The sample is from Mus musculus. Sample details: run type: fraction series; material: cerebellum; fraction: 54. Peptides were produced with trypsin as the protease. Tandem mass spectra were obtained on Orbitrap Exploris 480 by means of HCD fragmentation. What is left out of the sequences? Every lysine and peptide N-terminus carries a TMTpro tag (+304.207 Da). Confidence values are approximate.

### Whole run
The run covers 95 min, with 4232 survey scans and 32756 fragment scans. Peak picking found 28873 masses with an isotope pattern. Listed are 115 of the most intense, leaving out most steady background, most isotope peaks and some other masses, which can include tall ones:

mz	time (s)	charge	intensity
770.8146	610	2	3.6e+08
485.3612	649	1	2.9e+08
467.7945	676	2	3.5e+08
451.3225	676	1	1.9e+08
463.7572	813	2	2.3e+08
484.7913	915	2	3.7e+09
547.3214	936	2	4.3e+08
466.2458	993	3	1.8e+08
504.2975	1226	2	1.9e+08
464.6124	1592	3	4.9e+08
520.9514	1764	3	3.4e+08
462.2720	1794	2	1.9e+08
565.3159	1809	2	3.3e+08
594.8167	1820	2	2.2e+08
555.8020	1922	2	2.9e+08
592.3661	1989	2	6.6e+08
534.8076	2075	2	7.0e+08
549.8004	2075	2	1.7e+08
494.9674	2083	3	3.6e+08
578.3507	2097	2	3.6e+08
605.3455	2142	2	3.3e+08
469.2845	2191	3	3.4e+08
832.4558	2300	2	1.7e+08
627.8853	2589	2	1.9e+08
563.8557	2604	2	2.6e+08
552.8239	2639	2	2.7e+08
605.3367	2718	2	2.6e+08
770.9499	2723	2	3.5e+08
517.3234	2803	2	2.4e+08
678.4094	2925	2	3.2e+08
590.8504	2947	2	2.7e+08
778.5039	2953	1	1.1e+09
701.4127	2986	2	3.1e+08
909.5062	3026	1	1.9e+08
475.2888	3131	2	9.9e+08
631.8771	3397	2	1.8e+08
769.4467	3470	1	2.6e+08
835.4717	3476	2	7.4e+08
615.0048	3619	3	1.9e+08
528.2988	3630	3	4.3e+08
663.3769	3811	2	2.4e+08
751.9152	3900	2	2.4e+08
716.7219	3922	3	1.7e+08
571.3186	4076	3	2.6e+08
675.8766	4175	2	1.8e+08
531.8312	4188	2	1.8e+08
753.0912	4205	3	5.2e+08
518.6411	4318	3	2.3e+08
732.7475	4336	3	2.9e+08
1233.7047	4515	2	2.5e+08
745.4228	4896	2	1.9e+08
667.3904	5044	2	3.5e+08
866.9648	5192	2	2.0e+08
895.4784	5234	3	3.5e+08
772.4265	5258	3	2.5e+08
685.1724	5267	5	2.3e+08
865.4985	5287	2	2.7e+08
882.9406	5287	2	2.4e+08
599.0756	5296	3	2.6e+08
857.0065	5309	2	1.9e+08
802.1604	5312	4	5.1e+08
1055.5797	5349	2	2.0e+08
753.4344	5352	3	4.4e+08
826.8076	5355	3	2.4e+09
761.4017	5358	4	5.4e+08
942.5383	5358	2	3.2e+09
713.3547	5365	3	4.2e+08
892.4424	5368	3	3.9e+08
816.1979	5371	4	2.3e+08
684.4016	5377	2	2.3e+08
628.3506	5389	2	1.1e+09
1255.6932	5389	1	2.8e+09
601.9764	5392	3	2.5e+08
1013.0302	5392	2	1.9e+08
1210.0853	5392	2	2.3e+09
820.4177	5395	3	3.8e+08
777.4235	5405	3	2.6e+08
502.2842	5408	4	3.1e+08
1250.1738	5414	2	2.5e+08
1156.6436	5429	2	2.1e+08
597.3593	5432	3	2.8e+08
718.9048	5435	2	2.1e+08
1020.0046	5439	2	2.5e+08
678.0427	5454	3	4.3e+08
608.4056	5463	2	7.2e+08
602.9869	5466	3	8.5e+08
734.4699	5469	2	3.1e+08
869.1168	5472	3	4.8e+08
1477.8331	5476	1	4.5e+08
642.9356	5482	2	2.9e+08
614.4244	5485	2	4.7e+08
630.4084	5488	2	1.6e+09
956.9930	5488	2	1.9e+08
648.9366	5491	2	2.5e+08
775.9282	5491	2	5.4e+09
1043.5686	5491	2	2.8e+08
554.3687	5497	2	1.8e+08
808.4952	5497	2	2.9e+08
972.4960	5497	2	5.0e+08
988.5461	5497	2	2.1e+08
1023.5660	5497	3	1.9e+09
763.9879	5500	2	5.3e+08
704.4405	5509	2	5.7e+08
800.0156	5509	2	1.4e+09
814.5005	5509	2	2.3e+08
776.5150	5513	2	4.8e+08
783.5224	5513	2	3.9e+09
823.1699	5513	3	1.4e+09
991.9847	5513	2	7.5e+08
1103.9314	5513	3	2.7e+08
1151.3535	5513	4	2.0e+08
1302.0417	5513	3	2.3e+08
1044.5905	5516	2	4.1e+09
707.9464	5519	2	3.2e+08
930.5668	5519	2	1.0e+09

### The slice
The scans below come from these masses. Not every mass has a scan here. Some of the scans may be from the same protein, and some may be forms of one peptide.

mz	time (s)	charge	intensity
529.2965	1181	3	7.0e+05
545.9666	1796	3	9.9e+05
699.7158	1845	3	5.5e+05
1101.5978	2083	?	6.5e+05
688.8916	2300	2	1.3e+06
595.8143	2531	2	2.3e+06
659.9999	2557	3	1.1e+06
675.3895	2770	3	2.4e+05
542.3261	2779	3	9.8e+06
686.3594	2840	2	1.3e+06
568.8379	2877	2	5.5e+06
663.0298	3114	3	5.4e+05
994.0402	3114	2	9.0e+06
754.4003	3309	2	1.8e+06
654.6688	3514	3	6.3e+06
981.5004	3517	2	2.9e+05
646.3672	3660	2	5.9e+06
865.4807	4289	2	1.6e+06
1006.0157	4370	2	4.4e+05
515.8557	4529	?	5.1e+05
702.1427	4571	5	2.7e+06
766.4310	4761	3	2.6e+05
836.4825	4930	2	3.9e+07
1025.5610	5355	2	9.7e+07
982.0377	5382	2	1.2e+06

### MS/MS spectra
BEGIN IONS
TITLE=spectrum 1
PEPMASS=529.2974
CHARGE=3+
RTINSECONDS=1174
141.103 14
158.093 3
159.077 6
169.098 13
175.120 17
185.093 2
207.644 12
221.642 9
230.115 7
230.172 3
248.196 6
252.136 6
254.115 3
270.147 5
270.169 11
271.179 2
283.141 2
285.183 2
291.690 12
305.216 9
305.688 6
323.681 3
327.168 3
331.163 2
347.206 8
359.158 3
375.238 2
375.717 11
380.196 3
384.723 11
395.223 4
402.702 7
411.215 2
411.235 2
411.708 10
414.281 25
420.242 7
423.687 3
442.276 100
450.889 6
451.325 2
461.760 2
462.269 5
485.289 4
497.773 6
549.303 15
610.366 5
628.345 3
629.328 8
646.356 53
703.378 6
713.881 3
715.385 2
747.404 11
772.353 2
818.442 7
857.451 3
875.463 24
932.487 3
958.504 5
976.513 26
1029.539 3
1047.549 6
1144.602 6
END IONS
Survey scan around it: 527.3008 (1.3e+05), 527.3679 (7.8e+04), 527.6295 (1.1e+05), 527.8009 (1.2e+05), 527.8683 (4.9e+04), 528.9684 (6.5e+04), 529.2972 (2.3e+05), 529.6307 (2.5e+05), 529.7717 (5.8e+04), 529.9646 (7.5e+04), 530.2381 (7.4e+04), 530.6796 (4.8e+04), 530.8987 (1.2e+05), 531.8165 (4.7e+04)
Ranked matches:
1. HPATGATPSSSLR [99%]
Fragment assignments: 442.276 is b1+ | 646.356 is y6+ | 976.513 is y10+ | 414.281 is a1+ | 875.463 is y9+ | 175.120 is y1+ | 549.303 is y5+ | 141.103 is PA-CO internal | 169.098 is PA internal | 747.404 is y7+ | 384.723 is b5++ | 270.169 is b2++ | 375.717 is b5-H2O++ | 221.642 is b1++ | 305.216 is intact tag | 347.206 is b4-H2O++ | 629.328 is y6-NH3+ | 230.115 is ATG internal | 420.242 is b6++ | 818.442 is y8+ | 305.688 is b3++ | 1047.549 is y11+ | 1144.602 is y12+ | 252.136 is PAT-H2O internal | 159.077 is TG internal | 610.366 is b3+ | 462.269 is y4+ | 270.147 is PAT internal | 958.504 is y10-H2O+ | 327.168 is PATG internal | 323.681 is y6++ | 628.345 is y6-H2O+ | 158.093 is y1-NH3+ | 1029.539 is y11-H2O+ | 857.451 is y9-H2O+ | 359.158 is PSSS internal | 185.093 is PS internal | 271.179 is y2-NH3+ | 461.760 is b7-H2O++ | 411.235 is b6-H2O++ | 331.163 is TGAT internal | 375.238 is y3+

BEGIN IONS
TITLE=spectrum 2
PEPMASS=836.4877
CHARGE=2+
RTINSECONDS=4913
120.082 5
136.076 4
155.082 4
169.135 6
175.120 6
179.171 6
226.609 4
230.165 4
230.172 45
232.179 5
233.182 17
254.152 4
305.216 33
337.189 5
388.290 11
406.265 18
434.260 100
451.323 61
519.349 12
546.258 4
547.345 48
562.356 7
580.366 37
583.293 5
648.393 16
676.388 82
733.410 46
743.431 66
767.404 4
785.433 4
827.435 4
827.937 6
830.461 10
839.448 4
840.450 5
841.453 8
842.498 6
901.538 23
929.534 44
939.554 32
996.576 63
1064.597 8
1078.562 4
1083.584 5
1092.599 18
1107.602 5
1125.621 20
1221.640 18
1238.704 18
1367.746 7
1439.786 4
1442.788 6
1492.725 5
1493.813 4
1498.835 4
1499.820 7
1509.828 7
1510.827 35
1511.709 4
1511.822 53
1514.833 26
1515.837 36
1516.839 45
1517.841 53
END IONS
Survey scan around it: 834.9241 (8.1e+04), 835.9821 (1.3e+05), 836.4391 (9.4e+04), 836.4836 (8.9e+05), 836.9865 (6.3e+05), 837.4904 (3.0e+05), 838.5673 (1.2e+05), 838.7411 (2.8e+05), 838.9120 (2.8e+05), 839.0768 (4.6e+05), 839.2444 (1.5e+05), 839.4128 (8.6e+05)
Ranked matches:
1. ELEGPVYEK [90%]
Fragment assignments: 434.260 is b1+ | 676.388 is b3+ | 743.431 is y3+ | 996.576 is y6+ | 451.323 is y1+ | 547.345 is b2+ | 733.410 is b4+ | 929.534 is b6+ | 580.366 is y2+ | 305.216 is intact tag | 939.554 is y5+ | 901.538 is a6+ | 1125.621 is y7+ | 1092.599 is b7+ | 406.265 is a1+ | 1238.704 is y8+ | 1221.640 is b8+ | 648.393 is a3+ | 519.349 is a2+ | 830.461 is b5+ | 1064.597 is a7+ | 562.356 is y2-H2O+ | 842.498 is y4+ | 1107.602 is y7-H2O+ | 254.152 is GPV internal | 136.076 is immonium Y | 155.082 is GP internal

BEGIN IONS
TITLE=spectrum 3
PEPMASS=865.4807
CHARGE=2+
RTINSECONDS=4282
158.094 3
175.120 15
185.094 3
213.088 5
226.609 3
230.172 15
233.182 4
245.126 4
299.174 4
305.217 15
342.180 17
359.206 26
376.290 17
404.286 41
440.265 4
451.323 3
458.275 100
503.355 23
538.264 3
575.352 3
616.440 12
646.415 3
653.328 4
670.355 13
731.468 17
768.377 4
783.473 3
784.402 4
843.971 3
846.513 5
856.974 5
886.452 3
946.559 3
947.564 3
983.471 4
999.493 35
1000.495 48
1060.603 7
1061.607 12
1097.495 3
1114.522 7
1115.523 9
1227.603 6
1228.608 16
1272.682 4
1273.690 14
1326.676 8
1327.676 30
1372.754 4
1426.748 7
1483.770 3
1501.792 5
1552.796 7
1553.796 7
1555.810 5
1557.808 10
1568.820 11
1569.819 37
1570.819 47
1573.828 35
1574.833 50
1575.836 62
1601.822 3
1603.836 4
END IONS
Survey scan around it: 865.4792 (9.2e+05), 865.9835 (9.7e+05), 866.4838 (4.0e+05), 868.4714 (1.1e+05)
Ranked matches:
1. VVIDNTNPDVPSR [99%]
Fragment assignments: 458.275 is y4+ | 404.286 is b1+ | 999.493 is y9+ | 359.206 is y3+ | 503.355 is b2+ | 376.290 is a1+ | 342.180 is y3-NH3+ | 731.468 is b4+ | 305.217 is intact tag | 175.120 is y1+ | 670.355 is y6+ | 616.440 is b3+ | 1326.676 is y12+ | 1060.603 is b7+ | 1114.522 is y10+ | 1227.603 is y11+ | 213.088 is PD internal | 856.974 is prec-NH3++ | 653.328 is y6-NH3+ | 784.402 is y7+ | 1272.682 is b9+ | 440.265 is y4-H2O+ | 245.126 is y2-NH3+ | 1097.495 is y10-NH3+ | 185.094 is PS internal | 947.564 is b6+ M+1 | 158.094 is y1-NH3+ | 946.559 is b6+

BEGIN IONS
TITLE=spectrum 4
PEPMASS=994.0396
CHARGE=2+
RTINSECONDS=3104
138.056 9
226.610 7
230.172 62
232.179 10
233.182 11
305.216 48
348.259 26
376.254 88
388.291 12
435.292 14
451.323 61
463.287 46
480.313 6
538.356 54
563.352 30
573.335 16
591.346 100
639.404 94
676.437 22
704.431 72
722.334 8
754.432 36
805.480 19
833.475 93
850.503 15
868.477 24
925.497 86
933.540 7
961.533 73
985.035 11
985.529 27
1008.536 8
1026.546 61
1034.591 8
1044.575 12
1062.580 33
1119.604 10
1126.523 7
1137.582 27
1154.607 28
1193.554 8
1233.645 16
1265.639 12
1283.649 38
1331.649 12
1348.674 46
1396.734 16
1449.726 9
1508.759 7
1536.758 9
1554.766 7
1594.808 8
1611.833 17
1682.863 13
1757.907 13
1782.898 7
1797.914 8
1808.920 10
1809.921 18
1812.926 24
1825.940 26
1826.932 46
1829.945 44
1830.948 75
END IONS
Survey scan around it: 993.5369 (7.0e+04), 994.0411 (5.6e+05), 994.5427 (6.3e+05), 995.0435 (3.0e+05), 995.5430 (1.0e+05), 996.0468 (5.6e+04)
Ranked matches:
1. ASQLEQTGNDTSK [99%]
Fragment assignments: 591.346 is b3+ | 639.404 is y3+ | 833.475 is b5+ | 376.254 is b1+ | 925.497 is y6+ | 961.533 is b6+ | 704.431 is b4+ | 1026.546 is y7+ | 451.323 is y1+ | 538.356 is y2+ | 305.216 is intact tag | 1348.674 is b10+ | 463.287 is b2+ | 1283.649 is y9+ | 754.432 is y4+ | 1062.580 is b7+ | 563.352 is a3+ | 1154.607 is y8+ | 985.529 is prec-NH3++ | 1137.582 is y8-NH3+ | 348.259 is a1+ | 868.477 is y5+ | 676.437 is a4+ | 805.480 is a5+ | 1611.833 is y12+ | 1396.734 is y10+ | 573.335 is b3-H2O+ | 1233.645 is b9+ | 435.292 is a2+ | 1331.649 is b10-NH3+ | 1044.575 is b7-H2O+ | 1265.639 is y9-H2O+ | 985.035 is prec-H2O++ | 1119.604 is b8+ | 1449.726 is b11+ | 1536.758 is b12+ | 1034.591 is a7+ | 1594.808 is y12-NH3+ | 1008.536 is y7-H2O+ | 1508.759 is a12+ | 933.540 is a6+

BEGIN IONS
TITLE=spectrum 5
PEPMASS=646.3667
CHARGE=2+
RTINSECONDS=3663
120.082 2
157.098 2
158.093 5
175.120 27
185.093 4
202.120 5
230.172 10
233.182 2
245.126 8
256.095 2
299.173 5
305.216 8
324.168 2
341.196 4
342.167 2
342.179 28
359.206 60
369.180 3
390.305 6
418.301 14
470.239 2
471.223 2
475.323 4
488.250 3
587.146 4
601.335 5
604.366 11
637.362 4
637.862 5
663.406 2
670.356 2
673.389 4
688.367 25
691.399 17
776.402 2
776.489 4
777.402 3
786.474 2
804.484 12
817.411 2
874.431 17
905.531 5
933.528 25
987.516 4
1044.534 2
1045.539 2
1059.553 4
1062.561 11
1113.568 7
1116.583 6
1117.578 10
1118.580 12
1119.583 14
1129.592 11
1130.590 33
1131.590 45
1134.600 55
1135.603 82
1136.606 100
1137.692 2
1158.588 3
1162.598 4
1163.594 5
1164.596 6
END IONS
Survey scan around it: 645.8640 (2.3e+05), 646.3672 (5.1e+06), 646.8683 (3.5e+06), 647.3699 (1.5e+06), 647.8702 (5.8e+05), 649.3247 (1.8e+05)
Ranked matches:
1. LGESLEPSR [99%]
Fragment assignments: 359.206 is y3+ | 342.179 is y3-NH3+ | 175.120 is y1+ | 933.528 is b6+ | 688.367 is y6+ | 874.431 is y8+ | 691.399 is b4+ | 418.301 is b1+ | 804.484 is b5+ | 604.366 is b3+ | 305.216 is intact tag | 245.126 is y2-NH3+ | 390.305 is a1+ | 637.862 is prec-H2O++ M+1 | 158.093 is y1-NH3+ | 601.335 is y5+ | 905.531 is a6+ | 673.389 is b4-H2O+ | 637.362 is prec-H2O++ | 776.489 is a5+ | 341.196 is y3-H2O+ | 475.323 is b2+ | 488.250 is y4+ | 786.474 is b5-H2O+ | 817.411 is y7+ | 663.406 is a4+ | 471.223 is y4-NH3+ | 670.356 is y6-H2O+ | 470.239 is y4-H2O+

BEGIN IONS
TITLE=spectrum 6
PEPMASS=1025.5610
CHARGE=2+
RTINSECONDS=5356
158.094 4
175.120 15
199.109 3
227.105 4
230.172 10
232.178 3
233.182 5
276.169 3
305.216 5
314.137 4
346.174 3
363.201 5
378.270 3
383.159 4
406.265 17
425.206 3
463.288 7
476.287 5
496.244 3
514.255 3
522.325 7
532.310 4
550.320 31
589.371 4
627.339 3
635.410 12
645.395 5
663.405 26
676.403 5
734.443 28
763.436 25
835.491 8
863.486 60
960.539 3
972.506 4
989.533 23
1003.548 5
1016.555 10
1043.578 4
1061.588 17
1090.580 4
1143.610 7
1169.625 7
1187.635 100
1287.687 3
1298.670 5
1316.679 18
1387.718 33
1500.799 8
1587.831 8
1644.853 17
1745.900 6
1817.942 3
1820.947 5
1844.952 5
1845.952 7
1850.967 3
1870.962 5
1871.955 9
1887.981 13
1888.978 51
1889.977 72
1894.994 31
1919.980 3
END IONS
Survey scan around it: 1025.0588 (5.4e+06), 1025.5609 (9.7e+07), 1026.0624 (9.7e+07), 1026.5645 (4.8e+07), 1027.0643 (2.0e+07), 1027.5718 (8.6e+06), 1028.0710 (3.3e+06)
Ranked matches:
1. TGSIAEPTPESSILSTR [99%]
Fragment assignments: 1187.635 is y11+ | 863.486 is b6+ | 1387.718 is y13+ | 550.320 is b3+ | 734.443 is b5+ | 663.405 is b4+ | 763.436 is y7+ | 989.533 is y9+ | 1316.679 is y12+ | 406.265 is b1+ | 1644.853 is y16+ | 1061.588 is b8+ | 175.120 is y1+ | 635.410 is a4+ | 1016.555 is prec-H2O++ | 1587.831 is y15+ | 1500.799 is y14+ | 835.491 is a6+ | 1169.625 is y11-H2O+ | 463.288 is b2+ | 522.325 is a3+ | 676.403 is y6+ | 645.395 is b4-H2O+ | 305.216 is intact tag | 476.287 is y4+ | 1298.670 is y12-H2O+ | 363.201 is y3+ | 1043.578 is b8-H2O+ | 227.105 is EP internal | 532.310 is b3-H2O+ | 589.371 is y5+ | 1090.580 is y10+ | 158.094 is y1-NH3+ | 972.506 is y9-NH3+ | 314.137 is PES internal | 1287.687 is b10+ | 346.174 is y3-NH3+ | 627.339 is PESSIL internal | 276.169 is y2+ | 514.255 is PESSI internal | 960.539 is b7+ | 425.206 is EPTP internal | 199.109 is PT internal | 378.270 is a1+

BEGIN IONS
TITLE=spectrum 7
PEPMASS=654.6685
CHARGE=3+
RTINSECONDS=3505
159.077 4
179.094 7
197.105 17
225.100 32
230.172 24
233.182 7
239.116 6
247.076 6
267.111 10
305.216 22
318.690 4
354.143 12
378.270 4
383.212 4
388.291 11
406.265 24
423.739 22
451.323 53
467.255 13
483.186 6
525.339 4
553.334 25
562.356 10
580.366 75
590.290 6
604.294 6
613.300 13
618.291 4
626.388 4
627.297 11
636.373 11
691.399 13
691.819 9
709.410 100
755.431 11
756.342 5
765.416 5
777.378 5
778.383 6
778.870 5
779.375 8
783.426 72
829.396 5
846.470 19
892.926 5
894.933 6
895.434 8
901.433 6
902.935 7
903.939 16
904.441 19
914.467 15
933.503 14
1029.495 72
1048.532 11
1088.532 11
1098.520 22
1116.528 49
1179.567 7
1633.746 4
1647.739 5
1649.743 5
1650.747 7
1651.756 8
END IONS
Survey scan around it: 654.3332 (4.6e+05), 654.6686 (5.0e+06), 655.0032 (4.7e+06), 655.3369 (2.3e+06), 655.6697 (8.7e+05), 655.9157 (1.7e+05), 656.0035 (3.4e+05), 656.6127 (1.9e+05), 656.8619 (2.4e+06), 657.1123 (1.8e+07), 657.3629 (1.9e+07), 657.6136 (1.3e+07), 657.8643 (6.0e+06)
Ranked matches:
1. TFTEMDSHEEK [99%]
Fragment assignments: 709.410 is y3+ | 580.366 is y2+ | 1029.495 is b6+ | 783.426 is b4+ | 451.323 is y1+ | 1116.528 is b7+ | 225.100 is SH internal | 553.334 is b2+ | 406.265 is b1+ | 423.739 is y4++ | 305.216 is intact tag | 1098.520 is b7-H2O+ | 846.470 is y4+ | 197.105 is SH-CO internal | 914.467 is b5+ | 933.503 is y5+ | 467.255 is y5++ | 691.399 is y3-H2O+ | 354.143 is SHE internal | 636.373 is b3-H2O+ | 627.297 is b8++ | 755.431 is a4+ | 1048.532 is y6+ | 1088.532 is a7+ | 562.356 is y2-H2O+ | 267.111 is HE internal | 691.819 is b9++ | 779.375 is y10++ M+1 | 1179.567 is y7+ | 590.290 is y7++ | 247.076 is MD internal | 239.116 is HE-CO internal | 483.186 is SHEE internal | 765.416 is b4-H2O+ | 756.342 is b10++ | 778.870 is y10++ | 378.270 is a1+ | 525.339 is a2+ | 626.388 is a3+ | 618.291 is b8-H2O++

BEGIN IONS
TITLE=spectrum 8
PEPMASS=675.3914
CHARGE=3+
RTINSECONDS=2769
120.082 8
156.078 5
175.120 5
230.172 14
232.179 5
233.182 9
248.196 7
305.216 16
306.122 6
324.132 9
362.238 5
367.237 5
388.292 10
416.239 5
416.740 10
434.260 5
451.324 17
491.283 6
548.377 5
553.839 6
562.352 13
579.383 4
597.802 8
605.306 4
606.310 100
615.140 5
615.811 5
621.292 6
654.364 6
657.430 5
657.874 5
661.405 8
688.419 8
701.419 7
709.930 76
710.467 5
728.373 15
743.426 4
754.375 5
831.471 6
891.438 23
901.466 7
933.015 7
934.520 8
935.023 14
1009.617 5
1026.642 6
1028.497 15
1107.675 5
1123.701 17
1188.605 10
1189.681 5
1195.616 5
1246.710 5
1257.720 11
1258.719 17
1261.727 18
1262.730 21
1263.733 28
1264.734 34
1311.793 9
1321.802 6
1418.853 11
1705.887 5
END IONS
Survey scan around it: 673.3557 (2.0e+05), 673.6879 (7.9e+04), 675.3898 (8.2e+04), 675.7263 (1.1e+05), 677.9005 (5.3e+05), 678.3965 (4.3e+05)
Ranked matches:
1. GEDPPTPPPRPQK [99%]
Fragment assignments: 606.310 is b3+ | 709.930 is y10++ | 451.324 is y1+ | 1123.701 is y7+ | 305.216 is intact tag | 562.352 is y7++ | 1418.853 is y10+ | 661.405 is y9++ | 901.466 is b6+ | 701.419 is y10-NH3++ | 1026.642 is y6+ | 553.839 is y7-NH3++ | 491.283 is b2+ | 1321.802 is y9+ | 1009.617 is y6-NH3+ | 362.238 is b1+ | 579.383 is y2+

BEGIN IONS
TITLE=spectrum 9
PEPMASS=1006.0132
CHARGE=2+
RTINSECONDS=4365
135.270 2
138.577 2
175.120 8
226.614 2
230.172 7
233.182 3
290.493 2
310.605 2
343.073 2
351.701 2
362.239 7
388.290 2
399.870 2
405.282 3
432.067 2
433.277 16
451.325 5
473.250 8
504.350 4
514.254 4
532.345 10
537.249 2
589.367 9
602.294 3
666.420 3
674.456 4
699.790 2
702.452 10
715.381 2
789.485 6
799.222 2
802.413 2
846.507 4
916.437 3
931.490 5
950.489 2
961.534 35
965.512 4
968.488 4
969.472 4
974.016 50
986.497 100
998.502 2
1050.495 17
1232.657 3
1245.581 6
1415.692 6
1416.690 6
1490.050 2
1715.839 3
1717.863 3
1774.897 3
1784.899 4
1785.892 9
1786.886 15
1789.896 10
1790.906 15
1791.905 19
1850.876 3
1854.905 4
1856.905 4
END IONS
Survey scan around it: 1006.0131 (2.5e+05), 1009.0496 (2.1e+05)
Ranked matches:
1. GAVGLSGDPSSLESQM(ox)R [99%]
Fragment assignments: 986.497 is y9-CH4SO+ | 974.016 is prec-CH4SO++ | 961.534 is b8+ | 1050.495 is y9+ | 433.277 is b2+ | 532.345 is b3+ | 702.452 is b5+ | 589.367 is b4+ | 175.120 is y1+ | 473.250 is y4-CH4SO+ | 362.239 is b1+ | 1245.581 is y12-CH4SO+ | 789.485 is b6+ | 1416.690 is y14-CH4SO+ M+1 | 1415.692 is y14-CH4SO+ | 674.456 is a5+ | 504.350 is a3+ | 514.254 is PSSLE internal | 846.507 is b7+ | 405.282 is a2+ | 602.294 is y5-CH4SO+ | 1232.657 is b11+ | 537.249 is y4+ | 802.413 is y7-CH4SO+ | 715.381 is y6-CH4SO+

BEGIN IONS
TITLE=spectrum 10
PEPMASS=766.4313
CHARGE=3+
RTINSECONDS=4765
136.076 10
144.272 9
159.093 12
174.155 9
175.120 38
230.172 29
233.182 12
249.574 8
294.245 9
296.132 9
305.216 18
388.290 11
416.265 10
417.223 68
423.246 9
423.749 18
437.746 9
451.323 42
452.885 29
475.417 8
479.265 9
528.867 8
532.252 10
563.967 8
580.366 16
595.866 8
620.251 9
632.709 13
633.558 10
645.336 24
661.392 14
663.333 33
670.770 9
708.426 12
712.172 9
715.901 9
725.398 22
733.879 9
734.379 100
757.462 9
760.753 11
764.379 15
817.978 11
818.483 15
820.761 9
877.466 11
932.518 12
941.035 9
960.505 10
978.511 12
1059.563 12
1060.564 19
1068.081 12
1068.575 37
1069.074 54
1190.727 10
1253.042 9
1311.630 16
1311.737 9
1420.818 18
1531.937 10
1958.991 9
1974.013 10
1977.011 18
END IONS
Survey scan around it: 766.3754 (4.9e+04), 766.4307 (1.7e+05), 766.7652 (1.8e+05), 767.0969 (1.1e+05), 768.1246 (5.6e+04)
Ranked matches:
1. ENDTLTEIKIDNQR [99%]
Fragment assignments: 417.223 is y3+ | 175.120 is y1+ | 663.333 is b3+ | 645.336 is y5+ | 305.216 is intact tag | 1420.818 is y9+ | 818.483 is y11++ M+1 | 764.379 is b4+ | 932.518 is y13++ | 978.511 is b6+ | 817.978 is y11++ | 877.466 is b5+ | 760.753 is prec-NH3+++ | 532.252 is y4+ | 960.505 is b6-H2O+ | 1190.727 is y7+ | 941.035 is b11++ | 595.866 is y7++

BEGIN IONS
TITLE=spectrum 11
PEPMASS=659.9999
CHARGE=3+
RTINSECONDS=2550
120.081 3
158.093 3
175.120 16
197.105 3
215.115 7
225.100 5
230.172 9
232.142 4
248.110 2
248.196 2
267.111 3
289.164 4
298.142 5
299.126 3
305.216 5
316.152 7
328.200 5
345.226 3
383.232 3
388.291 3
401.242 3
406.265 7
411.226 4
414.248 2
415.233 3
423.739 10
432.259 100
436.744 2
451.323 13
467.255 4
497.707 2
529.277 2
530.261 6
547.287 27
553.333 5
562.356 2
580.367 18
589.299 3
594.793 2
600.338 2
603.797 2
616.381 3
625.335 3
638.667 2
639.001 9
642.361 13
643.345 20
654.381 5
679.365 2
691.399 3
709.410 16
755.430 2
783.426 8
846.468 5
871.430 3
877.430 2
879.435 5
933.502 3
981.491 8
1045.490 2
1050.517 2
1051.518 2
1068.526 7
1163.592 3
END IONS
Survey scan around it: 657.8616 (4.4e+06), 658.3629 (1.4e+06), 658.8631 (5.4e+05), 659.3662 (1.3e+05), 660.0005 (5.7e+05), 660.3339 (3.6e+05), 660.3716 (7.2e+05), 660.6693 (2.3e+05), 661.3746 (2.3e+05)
Compared with scan 7, the neutral mass is about 15.99 Da heavier. Recurring here: that scan's b4+, y1+, y2+, y3+, y4+, y4++, y5+ and y5++. Moved by the same mass: scan 7's b6+ to 1045.490.
Ranked matches:
1. TFTEM(ox)DSHEEK [99%]
Fragment assignments: 580.367 is y2+ | 709.410 is y3+ | 451.323 is y1+ | 423.739 is y4++ | 981.491 is b6-CH4SO+ | 783.426 is b4+ | 1068.526 is b7-CH4SO+ | 406.265 is b1+ | 305.216 is intact tag | 654.381 is b3+ | 553.333 is b2+ | 846.468 is y4+ | 467.255 is y5++ | 933.502 is y5+ | 691.399 is y3-H2O+ | 120.081 is immonium F | 1045.490 is b6+ | 638.667 is prec-CH4SO+++ | 755.430 is a4+ | 562.356 is y2-H2O+

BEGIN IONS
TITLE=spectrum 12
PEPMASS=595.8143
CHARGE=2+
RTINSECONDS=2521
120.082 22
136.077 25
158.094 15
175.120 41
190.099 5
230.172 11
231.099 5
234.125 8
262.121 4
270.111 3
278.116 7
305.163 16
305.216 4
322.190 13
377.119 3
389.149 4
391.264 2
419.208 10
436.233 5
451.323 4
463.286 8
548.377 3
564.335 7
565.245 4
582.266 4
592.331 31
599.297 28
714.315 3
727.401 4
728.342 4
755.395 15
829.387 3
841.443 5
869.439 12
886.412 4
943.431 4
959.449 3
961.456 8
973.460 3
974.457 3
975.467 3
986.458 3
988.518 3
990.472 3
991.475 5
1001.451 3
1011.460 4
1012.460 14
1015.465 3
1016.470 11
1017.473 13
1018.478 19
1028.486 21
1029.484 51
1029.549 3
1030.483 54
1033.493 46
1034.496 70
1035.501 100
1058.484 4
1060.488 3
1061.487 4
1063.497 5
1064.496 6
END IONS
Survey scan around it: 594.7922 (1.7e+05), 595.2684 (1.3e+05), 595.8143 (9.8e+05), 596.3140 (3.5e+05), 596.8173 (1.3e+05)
Ranked matches:
1. GTEYNFR [99%]
Fragment assignments: 175.120 is y1+ | 592.331 is b3+ | 599.297 is y4+ | 136.077 is immonium Y | 120.082 is immonium F | 305.163 is y2-NH3+ | 158.094 is y1-NH3+ | 755.395 is b4+ | 322.190 is y2+ | 869.439 is b5+ | 419.208 is y3-NH3+ | 463.286 is b2+ | 564.335 is a3+ | 841.443 is a5+ | 436.233 is y3+ | 728.342 is y5+ | 305.216 is intact tag | 727.401 is a4+ | 582.266 is y4-NH3+ | 829.387 is y6+

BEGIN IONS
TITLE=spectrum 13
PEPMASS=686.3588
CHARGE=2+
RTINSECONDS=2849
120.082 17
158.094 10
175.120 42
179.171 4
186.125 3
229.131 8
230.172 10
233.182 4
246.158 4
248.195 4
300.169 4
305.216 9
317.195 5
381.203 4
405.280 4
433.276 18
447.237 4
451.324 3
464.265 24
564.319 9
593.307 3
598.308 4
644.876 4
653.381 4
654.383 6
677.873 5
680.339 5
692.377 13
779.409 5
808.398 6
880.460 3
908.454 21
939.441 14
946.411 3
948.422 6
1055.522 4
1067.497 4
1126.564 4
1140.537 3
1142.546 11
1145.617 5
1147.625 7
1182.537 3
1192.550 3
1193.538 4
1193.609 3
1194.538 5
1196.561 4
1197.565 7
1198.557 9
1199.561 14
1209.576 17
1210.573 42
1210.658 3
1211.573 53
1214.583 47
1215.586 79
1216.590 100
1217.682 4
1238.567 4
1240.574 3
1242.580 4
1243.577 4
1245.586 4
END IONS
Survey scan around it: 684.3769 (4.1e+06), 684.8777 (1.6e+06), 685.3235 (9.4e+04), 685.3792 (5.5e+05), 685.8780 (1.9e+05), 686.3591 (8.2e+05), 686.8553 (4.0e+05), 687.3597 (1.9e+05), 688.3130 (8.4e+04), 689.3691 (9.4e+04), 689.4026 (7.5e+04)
Ranked matches:
1. QMQSEFAAR [99%]
Fragment assignments: 175.120 is y1+ | 464.265 is y4+ | 908.454 is b5+ | 433.276 is b1+ | 120.082 is immonium F | 939.441 is y8+ | 692.377 is b3+ | 158.094 is y1-NH3+ | 564.319 is b2+ | 305.216 is intact tag | 229.131 is y2-NH3+ | 808.398 is y7+ | 317.195 is y3+ | 680.339 is y6+ | 779.409 is b4+ | 405.280 is a1+ | 1126.564 is b7+ | 246.158 is y2+ | 300.169 is y3-NH3+ | 1055.522 is b6+ | 447.237 is y4-NH3+ | 593.307 is y5+ | 880.460 is a5+

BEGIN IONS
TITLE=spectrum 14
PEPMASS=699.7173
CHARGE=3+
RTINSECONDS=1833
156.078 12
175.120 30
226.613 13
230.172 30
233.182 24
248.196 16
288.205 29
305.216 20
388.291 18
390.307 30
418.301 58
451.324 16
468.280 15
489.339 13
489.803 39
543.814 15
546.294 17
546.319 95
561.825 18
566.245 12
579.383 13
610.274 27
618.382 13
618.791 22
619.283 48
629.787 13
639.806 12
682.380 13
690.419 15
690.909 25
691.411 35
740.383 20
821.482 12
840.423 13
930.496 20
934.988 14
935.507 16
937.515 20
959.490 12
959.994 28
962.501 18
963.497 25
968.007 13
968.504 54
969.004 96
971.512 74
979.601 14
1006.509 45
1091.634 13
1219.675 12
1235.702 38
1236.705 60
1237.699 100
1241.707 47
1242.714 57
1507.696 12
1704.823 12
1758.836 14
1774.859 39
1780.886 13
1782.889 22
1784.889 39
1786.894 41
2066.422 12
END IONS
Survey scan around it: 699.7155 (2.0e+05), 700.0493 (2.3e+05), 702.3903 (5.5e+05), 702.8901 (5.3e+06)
Ranked matches:
1. LAEGESDNRNQQK [99%]
Fragment assignments: 546.319 is y6++ | 418.301 is b1+ | 1006.509 is b7+ | 390.307 is a1+ | 305.216 is intact tag | 740.383 is y10++ | 451.324 is y1+ | 690.419 is y3-NH3+ | 1091.634 is y6+ | 489.339 is b2+ | 579.383 is y2+ | 618.382 is b3+ | 840.423 is y12++ | 821.482 is y4+

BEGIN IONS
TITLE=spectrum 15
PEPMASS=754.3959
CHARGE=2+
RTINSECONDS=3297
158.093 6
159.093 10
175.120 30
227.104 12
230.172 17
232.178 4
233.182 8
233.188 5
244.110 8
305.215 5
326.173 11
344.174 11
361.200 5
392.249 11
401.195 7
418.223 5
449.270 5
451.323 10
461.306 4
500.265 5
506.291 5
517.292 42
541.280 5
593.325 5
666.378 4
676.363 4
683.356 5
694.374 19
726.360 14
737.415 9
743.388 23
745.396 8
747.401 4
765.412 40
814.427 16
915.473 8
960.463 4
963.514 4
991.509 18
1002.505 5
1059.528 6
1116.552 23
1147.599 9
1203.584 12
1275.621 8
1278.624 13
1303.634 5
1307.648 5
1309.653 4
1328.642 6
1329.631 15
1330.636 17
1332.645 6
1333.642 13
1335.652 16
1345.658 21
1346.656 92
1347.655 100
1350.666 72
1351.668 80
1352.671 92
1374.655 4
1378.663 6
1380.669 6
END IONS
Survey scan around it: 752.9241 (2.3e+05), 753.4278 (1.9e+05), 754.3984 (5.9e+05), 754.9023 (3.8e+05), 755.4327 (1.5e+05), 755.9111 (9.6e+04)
Ranked matches:
1. SGGSTAPEVGWR [90%]
Fragment assignments: 517.292 is y4+ | 765.412 is b6+ | 175.120 is y1+ | 1116.552 is y11+ | 743.388 is y6+ | 694.374 is b5+ | 991.509 is b8+ | 814.427 is y7+ | 726.360 is y6-NH3+ | 392.249 is b1+ | 326.173 is PEV internal | 344.174 is y2-NH3+ | 159.093 is immonium W | 737.415 is a6+ | 1147.599 is b10+ | 915.473 is y8+ | 745.396 is prec-H2O++ | 401.195 is y3-NH3+ | 158.093 is y1-NH3+ | 1059.528 is y10+ | 593.325 is b4+ | 1002.505 is y9+ | 418.223 is y3+ | 361.200 is y2+ | 305.215 is intact tag | 500.265 is y4-NH3+ | 449.270 is b2+ | 506.291 is b3+ | 747.401 is b6-H2O+ | 676.363 is b5-H2O+ | 666.378 is a5+ | 963.514 is a8+

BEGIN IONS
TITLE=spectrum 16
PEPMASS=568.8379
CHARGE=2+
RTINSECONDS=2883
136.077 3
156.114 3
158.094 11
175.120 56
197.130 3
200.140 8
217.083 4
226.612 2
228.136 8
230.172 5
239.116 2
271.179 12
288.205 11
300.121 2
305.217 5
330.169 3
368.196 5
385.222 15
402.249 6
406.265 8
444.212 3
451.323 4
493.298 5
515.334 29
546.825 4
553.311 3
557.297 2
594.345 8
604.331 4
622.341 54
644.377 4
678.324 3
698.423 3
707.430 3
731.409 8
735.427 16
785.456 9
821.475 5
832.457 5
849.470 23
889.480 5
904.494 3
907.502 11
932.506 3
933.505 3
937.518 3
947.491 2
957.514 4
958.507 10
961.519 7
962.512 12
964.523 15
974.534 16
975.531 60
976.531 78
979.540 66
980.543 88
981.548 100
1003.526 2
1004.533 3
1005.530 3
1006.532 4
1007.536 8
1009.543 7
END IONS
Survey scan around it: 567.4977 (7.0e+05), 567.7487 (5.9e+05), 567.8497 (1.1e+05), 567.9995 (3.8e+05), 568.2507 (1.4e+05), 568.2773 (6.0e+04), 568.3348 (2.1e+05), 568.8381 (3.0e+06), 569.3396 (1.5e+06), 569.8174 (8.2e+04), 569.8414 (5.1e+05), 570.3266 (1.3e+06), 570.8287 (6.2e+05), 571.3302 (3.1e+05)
Ranked matches:
1. TSEINLR [99%]
Fragment assignments: 175.120 is y1+ | 622.341 is b3+ | 515.334 is y4+ | 849.470 is b5+ | 735.427 is b4+ | 385.222 is y3-NH3+ | 271.179 is y2-NH3+ | 288.205 is y2+ | 158.094 is y1-NH3+ | 731.409 is y6+ | 594.345 is a3+ | 406.265 is b1+ | 402.249 is y3+ | 493.298 is b2+ | 821.475 is a5+ | 305.217 is intact tag | 644.377 is y5+ | 604.331 is b3-H2O+ | 707.430 is a4+ | 330.169 is SEI internal | 444.212 is SEIN internal

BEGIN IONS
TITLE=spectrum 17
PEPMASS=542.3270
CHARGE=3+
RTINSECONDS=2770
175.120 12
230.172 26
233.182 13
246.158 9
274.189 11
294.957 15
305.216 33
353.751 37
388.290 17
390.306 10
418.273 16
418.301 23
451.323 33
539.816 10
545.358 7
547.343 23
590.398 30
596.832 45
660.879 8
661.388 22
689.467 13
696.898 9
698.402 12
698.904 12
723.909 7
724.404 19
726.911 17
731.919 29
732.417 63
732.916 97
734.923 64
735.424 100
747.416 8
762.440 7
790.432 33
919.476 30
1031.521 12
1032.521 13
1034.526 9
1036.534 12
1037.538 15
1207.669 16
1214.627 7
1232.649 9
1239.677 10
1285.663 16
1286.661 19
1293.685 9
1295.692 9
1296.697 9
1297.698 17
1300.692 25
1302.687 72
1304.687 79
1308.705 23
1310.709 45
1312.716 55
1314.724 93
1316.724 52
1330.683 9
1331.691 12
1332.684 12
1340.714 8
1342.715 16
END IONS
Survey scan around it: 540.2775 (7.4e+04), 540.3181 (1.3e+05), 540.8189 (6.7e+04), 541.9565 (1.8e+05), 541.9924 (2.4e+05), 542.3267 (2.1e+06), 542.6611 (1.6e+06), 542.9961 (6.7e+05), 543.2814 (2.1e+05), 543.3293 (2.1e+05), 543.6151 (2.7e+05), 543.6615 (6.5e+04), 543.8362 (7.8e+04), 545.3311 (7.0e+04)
Ranked matches:
1. IENEEVRK [99%]
Fragment assignments: 353.751 is y3++ | 790.432 is b4+ | 451.323 is y1+ | 305.216 is intact tag | 590.398 is y2-NH3+ | 919.476 is b5+ | 547.343 is b2+ | 418.301 is b1+ | 661.388 is b3+ | 418.273 is y4++ | 1207.669 is y7+ | 689.467 is y3-NH3+ | 539.816 is y6++ | 390.306 is a1+ | 762.440 is a4+

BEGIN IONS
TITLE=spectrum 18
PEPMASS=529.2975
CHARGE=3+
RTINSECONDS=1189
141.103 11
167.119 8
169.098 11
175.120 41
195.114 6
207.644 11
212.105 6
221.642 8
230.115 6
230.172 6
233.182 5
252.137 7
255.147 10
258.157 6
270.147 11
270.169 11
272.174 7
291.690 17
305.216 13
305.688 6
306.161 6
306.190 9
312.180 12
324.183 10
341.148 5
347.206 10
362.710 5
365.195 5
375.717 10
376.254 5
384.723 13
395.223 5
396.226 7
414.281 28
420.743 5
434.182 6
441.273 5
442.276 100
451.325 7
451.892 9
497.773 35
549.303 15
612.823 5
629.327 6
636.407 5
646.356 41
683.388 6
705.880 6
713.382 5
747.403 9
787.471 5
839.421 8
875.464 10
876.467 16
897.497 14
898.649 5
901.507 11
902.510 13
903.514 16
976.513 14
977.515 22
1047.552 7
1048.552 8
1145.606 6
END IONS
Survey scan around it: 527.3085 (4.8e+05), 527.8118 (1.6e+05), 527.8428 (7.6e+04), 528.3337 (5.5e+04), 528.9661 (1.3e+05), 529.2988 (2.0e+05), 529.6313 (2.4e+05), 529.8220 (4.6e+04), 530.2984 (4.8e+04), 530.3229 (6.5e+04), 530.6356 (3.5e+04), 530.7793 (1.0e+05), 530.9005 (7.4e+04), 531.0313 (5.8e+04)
The same precursor as scan 1 and at about the same time. The peaks in common include that scan's b5++, y1+, y5+, y6+, y7+, y9+, y10+ and y11+.
Ranked matches:
1. HPATGATPSSSLR [99%]
Fragment assignments: 442.276 is b1+ | 646.356 is y6+ | 175.120 is y1+ | 414.281 is a1+ | 549.303 is y5+ | 976.513 is y10+ | 305.216 is intact tag | 384.723 is b5++ | 270.169 is b2++ | 270.147 is PAT internal | 169.098 is PA internal | 141.103 is PA-CO internal | 347.206 is b4-H2O++ | 375.717 is b5-H2O++ | 875.464 is y9+ | 747.403 is y7+ | 221.642 is b1++ | 1048.552 is y11+ M+1 | 252.137 is PAT-H2O internal | 1047.552 is y11+ | 305.688 is b3++ | 629.327 is y6-NH3+ | 230.115 is ATG internal | 212.105 is ATG-H2O internal

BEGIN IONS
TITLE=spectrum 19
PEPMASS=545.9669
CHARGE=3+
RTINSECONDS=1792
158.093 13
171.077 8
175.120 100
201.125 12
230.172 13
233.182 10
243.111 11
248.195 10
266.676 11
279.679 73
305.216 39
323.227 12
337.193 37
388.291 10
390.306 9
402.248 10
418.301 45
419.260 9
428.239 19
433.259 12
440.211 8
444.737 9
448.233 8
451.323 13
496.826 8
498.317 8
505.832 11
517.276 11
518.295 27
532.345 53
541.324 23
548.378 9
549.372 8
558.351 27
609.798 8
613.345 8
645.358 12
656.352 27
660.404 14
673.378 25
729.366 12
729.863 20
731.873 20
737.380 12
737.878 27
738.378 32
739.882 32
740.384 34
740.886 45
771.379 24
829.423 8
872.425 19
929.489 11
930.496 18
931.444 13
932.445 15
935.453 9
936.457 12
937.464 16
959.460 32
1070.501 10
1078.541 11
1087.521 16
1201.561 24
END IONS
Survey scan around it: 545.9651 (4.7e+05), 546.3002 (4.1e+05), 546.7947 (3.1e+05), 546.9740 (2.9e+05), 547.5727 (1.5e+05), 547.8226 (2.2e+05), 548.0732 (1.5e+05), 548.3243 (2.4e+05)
Ranked matches:
1. LNQSTDDINRR [99%]
Fragment assignments: 175.120 is y1+ | 279.679 is y4++ | 532.345 is b2+ | 418.301 is b1+ | 305.216 is intact tag | 337.193 is y5++ | 959.460 is y8-NH3+ | 656.352 is y5-NH3+ | 558.351 is y4+ | 673.378 is y5+ | 771.379 is y6-NH3+ | 1201.561 is y10-NH3+ | 541.324 is y4-NH3+ | 428.239 is y3-NH3+ | 872.425 is y7-NH3+ | 1087.521 is y9-NH3+ | 660.404 is b3+ | 158.093 is y1-NH3+ | 1078.541 is b7+ | 243.111 is NQ internal | 390.306 is a1+ | 609.798 is y10++

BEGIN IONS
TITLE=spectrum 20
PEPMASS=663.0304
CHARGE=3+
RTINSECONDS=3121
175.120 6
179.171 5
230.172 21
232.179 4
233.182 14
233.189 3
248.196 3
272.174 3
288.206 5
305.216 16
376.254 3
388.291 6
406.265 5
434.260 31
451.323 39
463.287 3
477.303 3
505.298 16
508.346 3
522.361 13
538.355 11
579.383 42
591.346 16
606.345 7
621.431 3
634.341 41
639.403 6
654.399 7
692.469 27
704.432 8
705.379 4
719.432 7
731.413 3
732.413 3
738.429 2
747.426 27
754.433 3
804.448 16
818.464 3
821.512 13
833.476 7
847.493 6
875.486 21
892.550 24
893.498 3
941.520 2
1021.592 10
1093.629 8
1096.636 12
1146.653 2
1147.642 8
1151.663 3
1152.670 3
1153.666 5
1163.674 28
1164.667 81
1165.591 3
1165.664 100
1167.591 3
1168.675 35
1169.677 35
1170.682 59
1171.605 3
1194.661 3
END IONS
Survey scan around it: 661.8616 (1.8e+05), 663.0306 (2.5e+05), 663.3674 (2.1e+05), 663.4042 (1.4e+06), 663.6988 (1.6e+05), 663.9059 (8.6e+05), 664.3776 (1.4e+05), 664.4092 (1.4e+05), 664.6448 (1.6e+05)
The same neutral mass as scan 4, in a different charge state and at about the same time. Recurring here: scan 4's b2+, b3+, b4+, b5+, y1+, y2+, y3+ and y4+.
Ranked matches:
1. ASQLEQTGNDTSK [90%]
Fragment assignments: 451.323 is y1+ | 305.216 is intact tag | 591.346 is b3+ | 538.355 is y2+ | 704.432 is b4+ | 833.476 is b5+ | 639.403 is y3+ | 463.287 is b2+ | 376.254 is b1+ | 754.433 is y4+
Probably co-isolated: EAELGAK [z=2] - 505.298 is b2+ | 522.361 is y2+ | 579.383 is y3+ | 634.341 is b3+ | 692.469 is y4+ | 747.426 is b4+ | 804.448 is b5+ | 821.512 is y5+ | 875.486 is b6+ | 892.550 is y6+

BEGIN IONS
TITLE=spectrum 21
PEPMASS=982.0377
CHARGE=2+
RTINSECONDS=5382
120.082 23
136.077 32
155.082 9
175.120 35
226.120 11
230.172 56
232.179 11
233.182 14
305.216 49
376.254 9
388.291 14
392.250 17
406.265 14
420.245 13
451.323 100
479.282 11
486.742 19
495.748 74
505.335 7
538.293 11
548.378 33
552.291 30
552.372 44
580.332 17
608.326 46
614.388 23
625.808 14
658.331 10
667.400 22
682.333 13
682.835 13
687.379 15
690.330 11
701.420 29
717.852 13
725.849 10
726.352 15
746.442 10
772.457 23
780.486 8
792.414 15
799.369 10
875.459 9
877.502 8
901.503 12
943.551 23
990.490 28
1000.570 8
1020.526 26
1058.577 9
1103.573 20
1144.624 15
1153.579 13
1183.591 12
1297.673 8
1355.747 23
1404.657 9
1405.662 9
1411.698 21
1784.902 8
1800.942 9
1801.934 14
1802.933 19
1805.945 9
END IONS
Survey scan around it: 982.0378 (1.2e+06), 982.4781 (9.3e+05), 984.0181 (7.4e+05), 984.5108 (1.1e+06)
Ranked matches:
1. SSEPSIDYLDTK [99%]
Fragment assignments: 451.323 is y1+ | 305.216 is intact tag | 608.326 is b3+ | 552.372 is y2+ | 136.077 is immonium Y | 1020.526 is b7+ | 1355.747 is y9+ | 943.551 is y5+ | 667.400 is y3+ | 1411.698 is b10+ | 580.332 is a3+ | 392.250 is b1+ | 792.414 is b5+ | 1183.591 is b8+ | 479.282 is b2+ | 1058.577 is y6+ | 780.486 is y4+

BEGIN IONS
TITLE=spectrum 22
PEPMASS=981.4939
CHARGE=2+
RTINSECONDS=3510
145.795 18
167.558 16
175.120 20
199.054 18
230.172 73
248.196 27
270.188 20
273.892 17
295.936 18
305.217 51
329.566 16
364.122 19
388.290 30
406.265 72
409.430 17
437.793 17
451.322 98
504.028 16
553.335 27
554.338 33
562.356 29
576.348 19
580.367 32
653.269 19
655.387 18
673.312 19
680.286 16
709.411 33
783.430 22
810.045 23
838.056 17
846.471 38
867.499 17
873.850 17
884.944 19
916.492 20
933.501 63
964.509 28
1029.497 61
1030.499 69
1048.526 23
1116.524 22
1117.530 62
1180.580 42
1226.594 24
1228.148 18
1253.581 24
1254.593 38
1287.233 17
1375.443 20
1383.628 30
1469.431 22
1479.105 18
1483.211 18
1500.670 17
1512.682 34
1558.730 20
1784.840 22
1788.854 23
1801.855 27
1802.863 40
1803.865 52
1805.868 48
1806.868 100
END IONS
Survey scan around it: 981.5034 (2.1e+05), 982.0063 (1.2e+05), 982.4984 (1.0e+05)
The same neutral mass as scan 7, in a different charge state and at about the same time. The peaks in common include that scan's b6+, b7+, y1+, y2+, y3+, y4+, y5+ and y6+.
Ranked matches:
1. TFTEMDSHEEK [90%]
Fragment assignments: 451.322 is y1+ | 406.265 is b1+ | 1030.499 is b6+ M+1 | 933.501 is y5+ | 1029.497 is b6+ | 305.217 is intact tag | 846.471 is y4+ | 709.411 is y3+ | 580.367 is y2+ | 562.356 is y2-H2O+ | 553.335 is b2+ | 1253.581 is b8+ | 1048.526 is y6+ | 1116.524 is b7+ | 783.430 is b4+

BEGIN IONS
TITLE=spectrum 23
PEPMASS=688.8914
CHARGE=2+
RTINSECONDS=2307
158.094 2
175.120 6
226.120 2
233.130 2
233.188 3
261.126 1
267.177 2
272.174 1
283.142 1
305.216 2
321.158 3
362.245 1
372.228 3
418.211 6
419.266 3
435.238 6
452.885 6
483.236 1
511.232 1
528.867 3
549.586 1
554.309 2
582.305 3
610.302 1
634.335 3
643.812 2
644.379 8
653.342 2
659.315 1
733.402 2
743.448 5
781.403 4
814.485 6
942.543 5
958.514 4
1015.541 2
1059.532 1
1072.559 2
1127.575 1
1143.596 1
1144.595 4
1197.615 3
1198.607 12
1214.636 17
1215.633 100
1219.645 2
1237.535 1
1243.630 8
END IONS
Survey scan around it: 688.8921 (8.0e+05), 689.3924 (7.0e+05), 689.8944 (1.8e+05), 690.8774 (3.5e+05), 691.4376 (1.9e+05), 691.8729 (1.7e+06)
Ranked matches:
1. GGPQVAQPYR [99%]
Fragment assignments: 644.379 is b4+ | 814.485 is b6+ | 175.120 is y1+ | 418.211 is y3-NH3+ | 435.238 is y3+ | 942.543 is b7+ | 743.448 is b5+ | 958.514 is y8+ | 634.335 is y5+ | 321.158 is y2-NH3+ | 419.266 is b2+ | 1015.541 is y9+ | 305.216 is intact tag | 158.094 is y1-NH3+ | 733.402 is y6+ | 362.245 is b1+ | 283.142 is GPQ internal

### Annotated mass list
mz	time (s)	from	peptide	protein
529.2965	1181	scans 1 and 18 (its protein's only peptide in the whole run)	HPATGATPSSSLR	Srgap2 (rests on one peptide)
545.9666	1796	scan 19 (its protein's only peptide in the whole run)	LNQSTDDINRR	Sh3bp5 (rests on one peptide)
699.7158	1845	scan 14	LAEGESDNRNQQK	Mta2
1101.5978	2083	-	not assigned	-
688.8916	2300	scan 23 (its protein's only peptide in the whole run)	GGPQVAQPYR	Aoc1l3 (rests on one peptide)
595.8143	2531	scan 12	GTEYNFR	Neo1
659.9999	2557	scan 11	TFTEM(ox)DSHEEK	Arcn1
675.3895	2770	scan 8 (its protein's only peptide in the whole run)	GEDPPTPPPRPQK	Reps2 (rests on one peptide)
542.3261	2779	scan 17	IENEEVRK	Srgap3
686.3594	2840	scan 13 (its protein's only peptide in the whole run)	QMQSEFAAR	Golga5 (rests on one peptide)
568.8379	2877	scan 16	TSEINLR	Syne1
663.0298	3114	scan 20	ASQLEQTGNDTSK	Syne1
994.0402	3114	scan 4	ASQLEQTGNDTSK	Syne1
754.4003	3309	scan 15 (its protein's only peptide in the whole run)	SGGSTAPEVGWR	Kcnb1 (rests on one peptide)
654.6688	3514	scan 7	TFTEMDSHEEK	Arcn1
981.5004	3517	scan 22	TFTEMDSHEEK	Arcn1
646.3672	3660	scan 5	LGESLEPSR	Syne1
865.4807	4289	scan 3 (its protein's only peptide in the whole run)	VVIDNTNPDVPSR	Pnkp (rests on one peptide)
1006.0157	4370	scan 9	GAVGLSGDPSSLESQM(ox)R	Syne1
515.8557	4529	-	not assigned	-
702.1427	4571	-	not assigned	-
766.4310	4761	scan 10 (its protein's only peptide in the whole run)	ENDTLTEIKIDNQR	Tmod2 (rests on one peptide)
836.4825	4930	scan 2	ELEGPVYEK	Srgap3
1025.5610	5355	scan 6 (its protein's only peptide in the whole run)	TGSIAEPTPESSILSTR	Clmn (rests on one peptide)
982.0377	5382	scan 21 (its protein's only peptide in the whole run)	SSEPSIDYLDTK	Arhgap20 (rests on one peptide)

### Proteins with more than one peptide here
- Scans 2 and 17: 2 peptides of SLIT-ROBO Rho GTPase-activating protein 3 (Srgap3, Q812A2). These scans cover residues 371-378 and 699-707 of its 1099 residues.
- Scans 4, 5, 9, 16 and 20: 4 peptides of Nesprin-1 (Syne1, Q6ZWR6). These scans cover residues 1789-1795, 5164-5176, 5995-6003 and 8323-8339 of its 8799 residues.